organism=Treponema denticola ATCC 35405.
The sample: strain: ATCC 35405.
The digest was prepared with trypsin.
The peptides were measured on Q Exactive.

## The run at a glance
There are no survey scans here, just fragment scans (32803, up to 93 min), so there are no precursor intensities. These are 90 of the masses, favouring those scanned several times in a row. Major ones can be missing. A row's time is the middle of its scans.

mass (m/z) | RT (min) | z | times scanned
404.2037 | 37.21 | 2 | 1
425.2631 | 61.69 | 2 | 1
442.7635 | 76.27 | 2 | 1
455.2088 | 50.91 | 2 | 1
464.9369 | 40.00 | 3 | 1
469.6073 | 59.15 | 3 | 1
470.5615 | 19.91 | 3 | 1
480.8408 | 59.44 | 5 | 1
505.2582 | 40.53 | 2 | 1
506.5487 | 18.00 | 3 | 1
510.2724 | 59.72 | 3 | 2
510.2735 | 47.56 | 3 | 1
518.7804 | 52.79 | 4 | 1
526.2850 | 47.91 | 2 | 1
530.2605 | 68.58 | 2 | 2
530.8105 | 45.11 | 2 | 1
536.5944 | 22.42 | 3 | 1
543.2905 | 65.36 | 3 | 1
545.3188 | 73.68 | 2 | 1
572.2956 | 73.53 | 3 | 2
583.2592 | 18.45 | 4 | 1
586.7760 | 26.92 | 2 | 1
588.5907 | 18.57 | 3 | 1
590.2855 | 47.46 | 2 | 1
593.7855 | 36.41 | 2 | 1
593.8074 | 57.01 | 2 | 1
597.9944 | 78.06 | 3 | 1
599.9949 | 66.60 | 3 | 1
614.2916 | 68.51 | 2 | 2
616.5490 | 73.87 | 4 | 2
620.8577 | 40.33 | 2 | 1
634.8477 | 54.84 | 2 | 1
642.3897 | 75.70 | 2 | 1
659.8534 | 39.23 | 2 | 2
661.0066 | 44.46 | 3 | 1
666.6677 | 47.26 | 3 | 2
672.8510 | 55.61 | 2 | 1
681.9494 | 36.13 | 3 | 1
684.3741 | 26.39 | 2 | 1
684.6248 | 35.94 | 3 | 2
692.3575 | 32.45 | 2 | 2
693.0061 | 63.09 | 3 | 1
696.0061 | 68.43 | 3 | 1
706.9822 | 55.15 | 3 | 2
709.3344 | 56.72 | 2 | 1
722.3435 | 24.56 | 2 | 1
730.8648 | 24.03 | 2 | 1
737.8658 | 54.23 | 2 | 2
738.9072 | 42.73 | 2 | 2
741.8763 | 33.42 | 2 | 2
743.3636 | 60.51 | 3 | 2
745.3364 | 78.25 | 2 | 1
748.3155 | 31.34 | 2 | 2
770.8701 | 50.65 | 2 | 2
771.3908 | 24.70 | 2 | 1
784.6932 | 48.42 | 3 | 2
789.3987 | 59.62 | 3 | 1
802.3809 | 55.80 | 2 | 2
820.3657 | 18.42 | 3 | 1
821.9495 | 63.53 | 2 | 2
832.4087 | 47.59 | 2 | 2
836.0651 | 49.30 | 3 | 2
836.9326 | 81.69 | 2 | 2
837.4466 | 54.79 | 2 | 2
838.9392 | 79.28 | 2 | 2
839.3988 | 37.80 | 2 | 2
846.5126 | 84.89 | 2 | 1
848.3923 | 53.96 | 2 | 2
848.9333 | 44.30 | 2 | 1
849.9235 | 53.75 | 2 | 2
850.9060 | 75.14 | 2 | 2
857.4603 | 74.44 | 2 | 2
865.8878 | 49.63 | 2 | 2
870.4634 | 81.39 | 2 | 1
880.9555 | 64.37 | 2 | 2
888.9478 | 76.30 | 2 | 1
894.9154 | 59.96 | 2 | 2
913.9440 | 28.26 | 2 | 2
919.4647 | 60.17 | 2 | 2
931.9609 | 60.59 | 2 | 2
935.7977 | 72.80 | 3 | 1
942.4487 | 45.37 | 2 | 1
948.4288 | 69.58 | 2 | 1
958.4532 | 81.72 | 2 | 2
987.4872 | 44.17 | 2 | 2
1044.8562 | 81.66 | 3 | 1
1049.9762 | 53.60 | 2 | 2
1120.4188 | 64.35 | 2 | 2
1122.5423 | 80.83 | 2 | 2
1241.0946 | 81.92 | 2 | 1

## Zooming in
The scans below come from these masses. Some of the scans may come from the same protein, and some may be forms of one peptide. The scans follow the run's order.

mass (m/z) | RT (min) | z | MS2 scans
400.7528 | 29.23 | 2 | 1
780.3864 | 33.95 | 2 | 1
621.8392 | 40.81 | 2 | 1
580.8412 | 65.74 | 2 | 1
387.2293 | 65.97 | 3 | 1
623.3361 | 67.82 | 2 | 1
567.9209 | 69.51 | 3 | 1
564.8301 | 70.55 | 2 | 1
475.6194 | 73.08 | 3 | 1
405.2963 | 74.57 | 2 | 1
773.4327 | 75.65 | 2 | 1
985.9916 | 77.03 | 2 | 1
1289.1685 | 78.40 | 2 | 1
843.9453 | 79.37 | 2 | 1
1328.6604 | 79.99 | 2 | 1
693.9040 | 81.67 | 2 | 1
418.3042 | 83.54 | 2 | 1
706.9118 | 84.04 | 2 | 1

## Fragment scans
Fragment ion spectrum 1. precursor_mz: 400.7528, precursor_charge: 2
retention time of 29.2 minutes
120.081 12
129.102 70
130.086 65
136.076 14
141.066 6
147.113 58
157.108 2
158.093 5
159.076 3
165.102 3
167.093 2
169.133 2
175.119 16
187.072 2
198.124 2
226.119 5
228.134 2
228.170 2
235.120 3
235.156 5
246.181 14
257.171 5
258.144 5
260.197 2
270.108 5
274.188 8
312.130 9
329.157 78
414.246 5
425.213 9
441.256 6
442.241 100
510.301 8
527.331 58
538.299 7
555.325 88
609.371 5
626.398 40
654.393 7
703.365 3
Matched peaks: y1-H2O at 129.102 | y1-NH3 at 130.086 | y1 at 147.113 | y2-H2O at 228.170 | y2 at 246.181 | b3-NH3 at 312.130 | b3 at 329.157 | a4 at 414.246 | b4-NH3 at 425.213 | b4 at 442.241 | a5 at 527.331 | b5-NH3 at 538.299 | b5 at 555.325 | a6 at 626.398 | b6 at 654.393
Assignment: RGDLLVK
Estimated probability: 0.90
Protein: Uncharacterized protein (TDE_1941, Q73LC4)

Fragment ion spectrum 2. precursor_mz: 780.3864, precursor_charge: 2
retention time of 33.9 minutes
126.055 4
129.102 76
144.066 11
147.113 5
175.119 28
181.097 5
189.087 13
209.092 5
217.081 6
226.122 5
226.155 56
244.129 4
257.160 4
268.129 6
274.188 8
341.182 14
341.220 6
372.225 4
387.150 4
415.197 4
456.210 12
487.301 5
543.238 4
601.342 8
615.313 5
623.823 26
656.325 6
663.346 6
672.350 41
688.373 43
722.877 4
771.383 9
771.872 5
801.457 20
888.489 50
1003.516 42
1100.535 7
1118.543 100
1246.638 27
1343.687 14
Matched peaks: y1 at 175.119 | a2 at 189.087 | b2 at 217.081 | PK internal at 226.155 | KD internal at 244.129 | y2-NH3 at 257.160 | y2 at 274.188 | PKD internal at 341.182 | SNNV internal at 415.197 | PKDD internal at 456.210 | y4 at 487.301 | PKDDS internal at 543.238 | y5 at 601.342 | y11-NH3 2+ at 615.313 | y11 2+ at 623.823 | PKDDSI internal at 656.325 | y12-H2O 2+ at 663.346 | y12 2+ at 672.350 | y6 at 688.373 | y13 2+ at 722.877 | prec-H2O 2+ at 771.383 | prec-NH3 2+ at 771.872 | y7 at 801.457 | y8 at 888.489 | y9 at 1003.516 | y10-H2O at 1100.535 | y10 at 1118.543 | y11 at 1246.638 | y12 at 1343.687
Assignment: DTPKDDSISNNVVR
Estimated probability: 0.99
Protein: Uncharacterized protein (TDE_1941, Q73LC4)

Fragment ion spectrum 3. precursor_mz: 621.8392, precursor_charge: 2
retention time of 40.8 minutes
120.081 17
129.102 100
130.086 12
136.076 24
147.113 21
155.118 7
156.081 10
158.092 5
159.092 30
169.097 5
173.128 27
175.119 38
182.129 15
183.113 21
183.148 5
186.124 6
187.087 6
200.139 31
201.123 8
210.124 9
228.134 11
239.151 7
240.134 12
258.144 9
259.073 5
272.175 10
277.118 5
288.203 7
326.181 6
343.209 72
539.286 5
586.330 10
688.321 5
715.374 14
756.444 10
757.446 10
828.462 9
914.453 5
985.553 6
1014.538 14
Matched peaks: Imm-F at 120.081 | y1-H2O at 129.102 | y1-NH3 at 130.086 | Imm-Y at 136.076 | y1 at 147.113 | a2 at 173.128 | b2-H2O at 183.113 | b2 at 201.123 | y2-NH3 at 258.144 | y4 at 539.286 | y7 at 914.453
Assignment: TVKFEVYTQK
Estimated probability: 0.90
Protein: Uncharacterized protein (TDE_1941, Q73LC4)

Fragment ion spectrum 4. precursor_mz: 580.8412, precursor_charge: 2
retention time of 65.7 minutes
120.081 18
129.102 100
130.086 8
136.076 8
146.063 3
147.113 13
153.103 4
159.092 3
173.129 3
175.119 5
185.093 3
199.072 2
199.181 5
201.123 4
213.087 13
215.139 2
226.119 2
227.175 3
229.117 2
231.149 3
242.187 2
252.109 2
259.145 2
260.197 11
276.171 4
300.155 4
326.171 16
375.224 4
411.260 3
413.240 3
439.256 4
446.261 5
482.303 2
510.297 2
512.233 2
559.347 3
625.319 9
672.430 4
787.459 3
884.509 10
Matched peaks: Imm-F at 120.081 | y1-H2O at 129.102 | y1-NH3 at 130.086 | y1 at 147.113 | y2-H2O at 242.187 | b2-NH3 at 259.145 | y2 at 260.197 | b2 at 276.171 | LAD internal at 300.155 | PDL internal at 326.171 | y3 at 375.224 | DLLA internal at 413.240 | PDLL internal at 439.256 | y4 at 446.261 | y5 at 559.347 | PDLLAD internal at 625.319 | y6 at 672.430 | y7 at 787.459 | y8 at 884.509
Assignment: FKPDLLADLK picked at isotope +1
Estimated probability: 0.99
Protein: Uncharacterized protein (TDE_1941, Q73LC4)

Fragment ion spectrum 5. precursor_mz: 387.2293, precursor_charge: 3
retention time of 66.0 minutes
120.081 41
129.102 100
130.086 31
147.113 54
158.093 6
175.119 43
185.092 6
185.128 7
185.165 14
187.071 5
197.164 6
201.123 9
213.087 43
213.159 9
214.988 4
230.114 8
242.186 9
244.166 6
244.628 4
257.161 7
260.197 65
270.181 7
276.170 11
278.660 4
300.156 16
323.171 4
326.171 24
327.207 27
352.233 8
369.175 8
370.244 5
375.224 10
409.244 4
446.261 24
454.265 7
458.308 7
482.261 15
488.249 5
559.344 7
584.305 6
Matched peaks: Imm-F at 120.081 | y1-H2O at 129.102 | y1-NH3 at 130.086 | y1 at 147.113 | y2-H2O at 242.186 | b4 2+ at 244.628 | y2 at 260.197 | b2 at 276.170 | LAD internal at 300.156 | PDL internal at 326.171 | y3 at 375.224 | y4 at 446.261 | KPDL internal at 454.265 | b4 at 488.249 | y5 at 559.344 | b5-NH3 at 584.305
Assignment: FKPDLLADLK
Estimated probability: 0.99
Protein: Uncharacterized protein (TDE_1941, Q73LC4)

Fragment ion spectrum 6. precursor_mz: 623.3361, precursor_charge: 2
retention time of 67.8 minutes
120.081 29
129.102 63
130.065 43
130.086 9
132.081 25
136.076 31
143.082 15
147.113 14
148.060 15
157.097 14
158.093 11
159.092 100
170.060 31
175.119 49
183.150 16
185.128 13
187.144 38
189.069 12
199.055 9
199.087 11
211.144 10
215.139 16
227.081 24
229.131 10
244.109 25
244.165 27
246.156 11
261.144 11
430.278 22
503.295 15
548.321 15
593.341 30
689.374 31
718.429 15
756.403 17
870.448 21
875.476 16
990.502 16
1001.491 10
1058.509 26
Matched peaks: a2 at 129.102 | b2 at 157.097 | y1-NH3 at 158.093 | Imm-W at 159.092 | y1 at 175.119 | y2-NH3 at 229.131 | y2 at 246.156 | y5 at 503.295 | y6 at 689.374 | y8 at 875.476 | y9 at 990.502
Assignment: GVVDSVWAVSAR
Estimated probability: 0.99
Protein: Uncharacterized protein (TDE_1941, Q73LC4)

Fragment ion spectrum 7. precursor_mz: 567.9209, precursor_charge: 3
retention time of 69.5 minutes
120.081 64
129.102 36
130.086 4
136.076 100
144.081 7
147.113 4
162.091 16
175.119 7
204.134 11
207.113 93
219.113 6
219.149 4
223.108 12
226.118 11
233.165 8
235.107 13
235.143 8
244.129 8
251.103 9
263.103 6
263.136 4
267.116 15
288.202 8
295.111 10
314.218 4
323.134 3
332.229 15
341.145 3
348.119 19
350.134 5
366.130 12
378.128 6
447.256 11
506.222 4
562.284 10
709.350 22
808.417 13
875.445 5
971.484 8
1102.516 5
Matched peaks: Imm-F at 120.081 | y1-H2O at 129.102 | y1-NH3 at 130.086 | Imm-Y at 136.076 | y1 at 147.113 | y2 at 204.134 | a2 at 207.113 | SY-CO internal at 223.108 | b2 at 235.107 | DK internal at 244.129 | SY internal at 251.103 | FD internal at 263.103 | YM-CO internal at 267.116 | YM internal at 295.111 | y3-H2O at 314.218 | y3 at 332.229 | DSY-H2O internal at 348.119 | b3 at 350.134 | DSY internal at 366.130 | FDD internal at 378.128 | y4 at 447.256 | FDDK internal at 506.222 | y5 at 562.284 | y6 at 709.350 | y7 at 808.417 | y8 at 971.484 | y9 at 1102.516
Assignment: SFDSYMYVFDDKGK
Estimated probability: 0.99
Protein: Uncharacterized protein (TDE_1941, Q73LC4)

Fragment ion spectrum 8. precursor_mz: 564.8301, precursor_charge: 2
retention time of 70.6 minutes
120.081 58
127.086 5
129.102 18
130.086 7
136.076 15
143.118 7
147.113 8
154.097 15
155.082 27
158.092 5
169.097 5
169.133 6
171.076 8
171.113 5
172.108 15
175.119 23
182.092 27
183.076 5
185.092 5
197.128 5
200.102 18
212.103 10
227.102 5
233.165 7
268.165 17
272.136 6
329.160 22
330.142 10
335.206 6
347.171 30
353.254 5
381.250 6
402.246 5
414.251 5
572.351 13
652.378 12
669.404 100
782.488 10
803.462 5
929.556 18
Matched peaks: Imm-F at 120.081 | PG-CO internal at 127.086 | GI-CO internal at 143.118 | PG internal at 155.082 | y1-NH3 at 158.092 | GI internal at 171.113 | a2 at 172.108 | y1 at 175.119 | b2-H2O at 182.092 | b2-NH3 at 183.076 | b2 at 200.102 | IPG internal at 268.165 | y2-NH3 at 272.136 | b3-H2O at 329.160 | b3-NH3 at 330.142 | y6 2+ at 335.206 | b3 at 347.171 | IPGI internal at 381.250 | y3 at 402.246 | y5 at 572.351 | y6-NH3 at 652.378 | y6 at 669.404 | y7 at 782.488 | y8 at 929.556
Assignment: QAFIPGILNR
Estimated probability: 0.99
Protein: Uncharacterized protein (TDE_1941, Q73LC4)

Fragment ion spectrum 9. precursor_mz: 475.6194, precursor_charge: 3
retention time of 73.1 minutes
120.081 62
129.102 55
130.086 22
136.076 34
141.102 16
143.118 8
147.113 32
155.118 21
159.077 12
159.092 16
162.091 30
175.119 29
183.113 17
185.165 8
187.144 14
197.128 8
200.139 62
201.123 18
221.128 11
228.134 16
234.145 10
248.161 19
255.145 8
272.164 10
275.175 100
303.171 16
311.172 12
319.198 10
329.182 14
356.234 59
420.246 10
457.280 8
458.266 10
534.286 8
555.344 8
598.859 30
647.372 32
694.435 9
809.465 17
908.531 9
Matched peaks: y1 at 175.119 | a2 at 200.139 | b2 at 228.134 | y2-NH3 at 255.145 | y6 2+ at 356.234 | y10 2+ at 555.344 | y11 2+ at 598.859 | y6-NH3 at 694.435 | y7-NH3 at 809.465 | y8-NH3 at 908.531
Assignment: NISALVDGIRIPR picked at isotope +1
Estimated probability: 0.90
Protein: Uncharacterized protein (TDE_1941, Q73LC4)

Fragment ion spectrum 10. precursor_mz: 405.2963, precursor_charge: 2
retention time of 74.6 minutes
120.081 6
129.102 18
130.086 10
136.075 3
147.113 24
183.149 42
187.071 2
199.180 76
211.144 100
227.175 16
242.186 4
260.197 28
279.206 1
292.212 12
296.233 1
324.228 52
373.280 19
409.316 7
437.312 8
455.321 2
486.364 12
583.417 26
Matched peaks: y1-H2O at 129.102 | y1-NH3 at 130.086 | y1 at 147.113 | LP-CO internal at 183.149 | a2 at 199.180 | LP internal at 211.144 | b2 at 227.175 | y2-H2O at 242.186 | y2 at 260.197 | y5 2+ at 292.212 | a3 at 296.233 | b3 at 324.228 | y3 at 373.280 | a4 at 409.316 | b4 at 437.312 | y4 at 486.364 | y5 at 583.417
Assignment: LLPLILK
Estimated probability: 0.99
Protein: Uncharacterized protein (TDE_1941, Q73LC4)

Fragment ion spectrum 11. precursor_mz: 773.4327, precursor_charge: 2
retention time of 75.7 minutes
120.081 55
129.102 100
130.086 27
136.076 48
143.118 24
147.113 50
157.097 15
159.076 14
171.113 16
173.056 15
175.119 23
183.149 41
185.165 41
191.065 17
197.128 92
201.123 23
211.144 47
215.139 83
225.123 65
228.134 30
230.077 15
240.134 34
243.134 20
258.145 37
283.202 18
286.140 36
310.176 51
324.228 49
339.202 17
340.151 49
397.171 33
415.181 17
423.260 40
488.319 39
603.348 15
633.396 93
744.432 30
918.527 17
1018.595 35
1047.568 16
Matched peaks: y1-H2O at 129.102 | y1-NH3 at 130.086 | Imm-Y at 136.076 | GI-CO internal at 143.118 | y1 at 147.113 | SA internal at 159.076 | GI internal at 171.113 | DG internal at 173.056 | PI-CO internal at 183.149 | IS internal at 201.123 | PI internal at 211.144 | a2 at 215.139 | b2-H2O at 225.123 | VQ internal at 228.134 | GIS-H2O internal at 240.134 | b2 at 243.134 | GIS internal at 258.145 | LDG internal at 286.140 | y2 at 310.176 | PIL internal at 324.228 | QPI internal at 339.202 | b3-H2O at 340.151 | b4-H2O at 397.171 | b4 at 415.181 | y3 at 423.260 | y5 at 633.396 | y6-NH3 at 744.432 | y9 at 1018.595
Assignment: ELDGISAVQPILYK
Estimated probability: 0.99
Protein: Uncharacterized protein (TDE_1941, Q73LC4)

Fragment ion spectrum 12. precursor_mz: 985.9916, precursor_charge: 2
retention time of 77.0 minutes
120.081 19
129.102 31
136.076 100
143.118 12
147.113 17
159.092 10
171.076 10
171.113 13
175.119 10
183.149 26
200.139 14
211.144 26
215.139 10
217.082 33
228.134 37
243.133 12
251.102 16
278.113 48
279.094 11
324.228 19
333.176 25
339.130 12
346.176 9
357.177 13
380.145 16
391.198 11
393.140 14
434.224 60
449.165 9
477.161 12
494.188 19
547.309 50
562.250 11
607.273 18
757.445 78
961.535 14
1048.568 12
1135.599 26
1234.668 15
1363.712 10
Matched peaks: Imm-F at 120.081 | y1-H2O at 129.102 | Imm-Y at 136.076 | y1 at 147.113 | PI-CO internal at 183.149 | NL-CO internal at 200.139 | PI internal at 211.144 | LT internal at 215.139 | b2 at 217.082 | NL internal at 228.134 | LE internal at 243.133 | YN internal at 278.113 | PIL internal at 324.228 | y3 at 333.176 | NLE internal at 357.177 | b3 at 380.145 | YNL internal at 391.198 | DYN internal at 393.140 | y4 at 434.224 | b4-NH3 at 477.161 | b4 at 494.188 | y5 at 547.309 | b5 at 607.273 | y7 at 757.445 | y9 at 961.535 | y10 at 1048.568 | y11 at 1135.599 | y12 at 1234.668 | y13 at 1363.712
Assignment: TDYNLEVSSGFPILTGEK picked at isotope +1
Estimated probability: 0.99
Protein: Uncharacterized protein (TDE_1941, Q73LC4)

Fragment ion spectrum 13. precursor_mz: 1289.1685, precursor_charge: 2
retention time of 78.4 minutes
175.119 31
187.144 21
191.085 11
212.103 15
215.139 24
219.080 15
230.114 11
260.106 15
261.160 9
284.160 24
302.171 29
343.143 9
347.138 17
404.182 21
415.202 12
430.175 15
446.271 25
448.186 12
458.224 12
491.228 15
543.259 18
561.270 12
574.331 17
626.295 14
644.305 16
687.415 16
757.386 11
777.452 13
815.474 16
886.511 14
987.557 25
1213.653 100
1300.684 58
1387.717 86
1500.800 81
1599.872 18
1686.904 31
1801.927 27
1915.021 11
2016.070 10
Matched peaks: y1 at 175.119 | a2 at 187.144 | SM-CO internal at 191.085 | QT-H2O internal at 212.103 | b2 at 215.139 | SM internal at 219.080 | QT internal at 230.114 | MQ internal at 260.106 | b3-H2O at 284.160 | b3 at 302.171 | SMQ internal at 347.138 | b4-H2O at 415.202 | y4 at 446.271 | SMQT internal at 448.186 | QTLD internal at 458.224 | b5-H2O at 543.259 | b5 at 561.270 | y5 at 574.331 | b6-H2O at 644.305 | y6 at 687.415 | b7-H2O at 757.386 | y7 at 815.474 | y8 at 886.511 | y9 at 987.557 | y11 at 1213.653 | y12 at 1300.684 | y13 at 1387.717 | y14 at 1500.800 | y15 at 1599.872 | y16 at 1686.904 | y17 at 1801.927 | y18 at 1915.021 | y19 at 2016.070
Assignment: TLSMQTLDSVLSSPETAQLQGTIR picked at isotope +1
Estimated probability: 0.99
Protein: Uncharacterized protein (TDE_1941, Q73LC4)

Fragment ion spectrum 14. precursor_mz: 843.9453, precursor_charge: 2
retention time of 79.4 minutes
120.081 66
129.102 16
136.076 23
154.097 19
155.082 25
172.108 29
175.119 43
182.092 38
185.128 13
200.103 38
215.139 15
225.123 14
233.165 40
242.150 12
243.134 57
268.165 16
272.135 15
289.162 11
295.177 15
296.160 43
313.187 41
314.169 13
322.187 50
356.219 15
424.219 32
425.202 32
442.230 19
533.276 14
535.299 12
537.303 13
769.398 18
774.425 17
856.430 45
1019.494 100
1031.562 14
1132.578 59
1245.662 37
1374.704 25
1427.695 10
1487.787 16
Matched peaks: Imm-F at 120.081 | Imm-Y at 136.076 | a2 at 172.108 | y1 at 175.119 | b2-H2O at 182.092 | AL internal at 185.128 | b2 at 200.103 | LE-CO internal at 215.139 | LE-H2O internal at 225.123 | LE internal at 243.134 | y2-NH3 at 272.135 | y2 at 289.162 | b3-H2O at 295.177 | b3-NH3 at 296.160 | b3 at 313.187 | ALE internal at 314.169 | LEL internal at 356.219 | b4-H2O at 424.219 | b4-NH3 at 425.202 | b4 at 442.230 | y4 at 535.299 | b5-H2O at 537.303 | y6 at 769.398 | y7 at 856.430 | y8 at 1019.494 | y9 at 1132.578 | y10 at 1245.662 | y11 at 1374.704 | y12 at 1487.787
Assignment: QALELIYSSFFVNR
Estimated probability: 0.99
Protein: Uncharacterized protein (TDE_1941, Q73LC4)

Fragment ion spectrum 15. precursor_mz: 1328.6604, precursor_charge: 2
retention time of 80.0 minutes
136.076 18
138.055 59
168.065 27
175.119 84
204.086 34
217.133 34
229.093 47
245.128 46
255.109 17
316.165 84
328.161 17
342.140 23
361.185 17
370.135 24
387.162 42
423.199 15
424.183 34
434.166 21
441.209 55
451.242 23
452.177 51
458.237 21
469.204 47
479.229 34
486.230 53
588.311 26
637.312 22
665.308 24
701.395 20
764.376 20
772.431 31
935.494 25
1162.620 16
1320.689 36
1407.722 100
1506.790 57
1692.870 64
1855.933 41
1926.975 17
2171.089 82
Matched peaks: Imm-Y at 136.076 | y1 at 175.119 | PF-CO internal at 217.133 | NN internal at 229.093 | PF internal at 245.128 | b3-H2O at 255.109 | PFA internal at 316.165 | NNV internal at 328.161 | y3 at 361.185 | b4-NH3 at 370.135 | b4 at 387.162 | a5 at 458.237 | b5-NH3 at 469.204 | PFAY internal at 479.229 | b5 at 486.230 | y5 at 588.311 | PFAYW internal at 665.308 | y6 at 701.395 | PFAYWV internal at 764.376 | y7 at 772.431 | y8 at 935.494 | y10 at 1162.620 | y12 at 1320.689 | y13 at 1407.722 | y14 at 1506.790 | y15 at 1692.870 | y16 at 1855.933 | y17 at 1926.975 | y19 at 2171.089
Assignment: GTNNVPFAYWVSGTNLYALNLADR
Estimated probability: 0.99
Protein: Uncharacterized protein (TDE_1941, Q73LC4)

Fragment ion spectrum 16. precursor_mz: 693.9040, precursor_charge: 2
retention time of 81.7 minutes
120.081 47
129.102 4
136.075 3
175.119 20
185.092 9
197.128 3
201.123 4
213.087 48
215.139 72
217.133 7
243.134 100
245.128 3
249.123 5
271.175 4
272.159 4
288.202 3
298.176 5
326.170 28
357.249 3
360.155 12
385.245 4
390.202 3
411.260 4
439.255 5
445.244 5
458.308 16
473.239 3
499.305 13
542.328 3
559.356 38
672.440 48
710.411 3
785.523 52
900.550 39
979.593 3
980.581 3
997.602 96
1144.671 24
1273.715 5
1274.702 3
Matched peaks: Imm-F at 120.081 | y1 at 175.119 | PD-CO internal at 185.092 | PD internal at 213.087 | a2 at 215.139 | FP-CO internal at 217.133 | b2 at 243.134 | FP internal at 245.128 | y2-NH3 at 271.175 | LTG internal at 272.159 | y2 at 288.202 | PDI internal at 326.170 | FPD internal at 360.155 | ILTG internal at 385.245 | b3 at 390.202 | PDIL internal at 439.255 | y4 at 458.308 | FPDI internal at 473.239 | y9 2+ at 499.305 | y5-NH3 at 542.328 | y5 at 559.356 | y6 at 672.440 | y7 at 785.523 | y8 at 900.550 | y9-H2O at 979.593 | y9-NH3 at 980.581 | y9 at 997.602 | y10 at 1144.671 | y11 at 1273.715
Assignment: IEFPDILTGLLR
Estimated probability: 0.99
Protein: Uncharacterized protein (TDE_1941, Q73LC4)

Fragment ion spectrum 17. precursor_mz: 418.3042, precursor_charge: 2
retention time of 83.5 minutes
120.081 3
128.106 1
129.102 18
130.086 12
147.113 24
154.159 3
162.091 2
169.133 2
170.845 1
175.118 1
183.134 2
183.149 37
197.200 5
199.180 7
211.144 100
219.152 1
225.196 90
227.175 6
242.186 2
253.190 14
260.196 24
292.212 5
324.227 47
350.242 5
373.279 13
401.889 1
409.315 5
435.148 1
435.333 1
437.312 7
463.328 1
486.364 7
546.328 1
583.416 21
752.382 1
Against scan 10, the neutral mass is about 26.02 Da heavier. Shared peaks include scan 10's y1, y2, y3, y4, y5 and y5 2+. Moved by the same mass: scan 10's b2 to 253.190, b3 to 350.242, b4 to 463.328.
Matched peaks: y1-H2O at 129.102 | y1-NH3 at 130.086 | y1 at 147.113 | LP-CO internal at 183.149 | LI-CO internal at 199.180 | LP internal at 211.144 | a2 at 225.196 | LI internal at 227.175 | y2-H2O at 242.186 | b2 at 253.190 | y2 at 260.196 | y5 2+ at 292.212 | LPL internal at 324.227 | b3 at 350.242 | y3 at 373.279 | a4 at 435.333 | LPLI internal at 437.312 | b4 at 463.328 | y4 at 486.364 | y5 at 583.416
Assignment: [Delta:H(2)C(2)]-LLPLILK
Estimated probability: 0.90
Protein: Uncharacterized protein (TDE_1941, Q73LC4)

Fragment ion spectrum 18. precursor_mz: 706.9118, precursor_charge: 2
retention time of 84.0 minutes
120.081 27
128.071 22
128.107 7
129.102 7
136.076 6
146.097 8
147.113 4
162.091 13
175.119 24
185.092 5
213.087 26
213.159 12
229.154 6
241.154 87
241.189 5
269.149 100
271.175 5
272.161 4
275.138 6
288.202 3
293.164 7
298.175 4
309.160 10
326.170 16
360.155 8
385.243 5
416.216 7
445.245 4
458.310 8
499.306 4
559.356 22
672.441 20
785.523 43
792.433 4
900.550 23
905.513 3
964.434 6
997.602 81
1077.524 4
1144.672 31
Relative to scan 16, this peptide measures about 26.02 Da heavier. Shared peaks include that scan's y4, y5, y6, y7, y8, y9, y9 2+ and y10. Moved by the same mass: scan 16's b2 to 269.149, b3 to 416.216.
Matched peaks: Imm-F at 120.081 | y1 at 175.119 | PD-CO internal at 185.092 | PD internal at 213.087 | a2 at 241.154 | b2 at 269.149 | y2-NH3 at 271.175 | LTG internal at 272.161 | y2 at 288.202 | PDI internal at 326.170 | FPD internal at 360.155 | ILTG internal at 385.243 | b3 at 416.216 | y4 at 458.310 | y9 2+ at 499.306 | y5 at 559.356 | y6 at 672.441 | y7 at 785.523 | y8 at 900.550 | y9 at 997.602 | y10 at 1144.672
Assignment: [Delta:H(2)C(2)]-IEFPDILTGLLR
Estimated probability: 0.80
Protein: Uncharacterized protein (TDE_1941, Q73LC4), if the peptide is right

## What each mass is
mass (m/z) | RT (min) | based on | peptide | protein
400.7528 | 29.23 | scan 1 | RGDLLVK | Uncharacterized protein (Q73LC4)
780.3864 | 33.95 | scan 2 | DTPKDDSISNNVVR | Uncharacterized protein (Q73LC4)
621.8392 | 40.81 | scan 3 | TVKFEVYTQK | Uncharacterized protein (Q73LC4)
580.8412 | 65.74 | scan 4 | FKPDLLADLK picked at isotope +1 | Uncharacterized protein (Q73LC4)
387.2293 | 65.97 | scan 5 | FKPDLLADLK | Uncharacterized protein (Q73LC4)
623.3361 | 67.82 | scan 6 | GVVDSVWAVSAR | Uncharacterized protein (Q73LC4)
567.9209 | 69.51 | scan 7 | SFDSYMYVFDDKGK | Uncharacterized protein (Q73LC4)
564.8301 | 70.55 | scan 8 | QAFIPGILNR | Uncharacterized protein (Q73LC4)
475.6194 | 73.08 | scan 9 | NISALVDGIRIPR picked at isotope +1 | Uncharacterized protein (Q73LC4)
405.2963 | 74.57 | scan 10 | LLPLILK | Uncharacterized protein (Q73LC4)
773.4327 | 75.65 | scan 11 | ELDGISAVQPILYK | Uncharacterized protein (Q73LC4)
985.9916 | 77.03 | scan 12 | TDYNLEVSSGFPILTGEK picked at isotope +1 | Uncharacterized protein (Q73LC4)
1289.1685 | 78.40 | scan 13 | TLSMQTLDSVLSSPETAQLQGTIR picked at isotope +1 | Uncharacterized protein (Q73LC4)
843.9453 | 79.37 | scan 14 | QALELIYSSFFVNR | Uncharacterized protein (Q73LC4)
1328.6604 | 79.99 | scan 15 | GTNNVPFAYWVSGTNLYALNLADR | Uncharacterized protein (Q73LC4)
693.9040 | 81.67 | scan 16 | IEFPDILTGLLR | Uncharacterized protein (Q73LC4)
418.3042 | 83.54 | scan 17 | [Delta:H(2)C(2)]-LLPLILK | Uncharacterized protein (Q73LC4)
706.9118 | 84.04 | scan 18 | [Delta:H(2)C(2)]-IEFPDILTGLLR (uncertain) | Uncharacterized protein (Q73LC4), if the peptide is right

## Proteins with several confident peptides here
- Scans 1, 2, 3, 4, 5, 6, 7, 8, 9, 10, 11, 12, 13, 14, 15, 16 and 17: 15 peptides of Uncharacterized protein (TDE_1941, Q73LC4). These scans cover residues 108-131, 177-193, 274-287, 328-337, 424-462, 498-504, 562-571, 600-623, 643-654, 660-677, 735-748 and 756-769 of its 926 residues. Scan 18 may belong here too.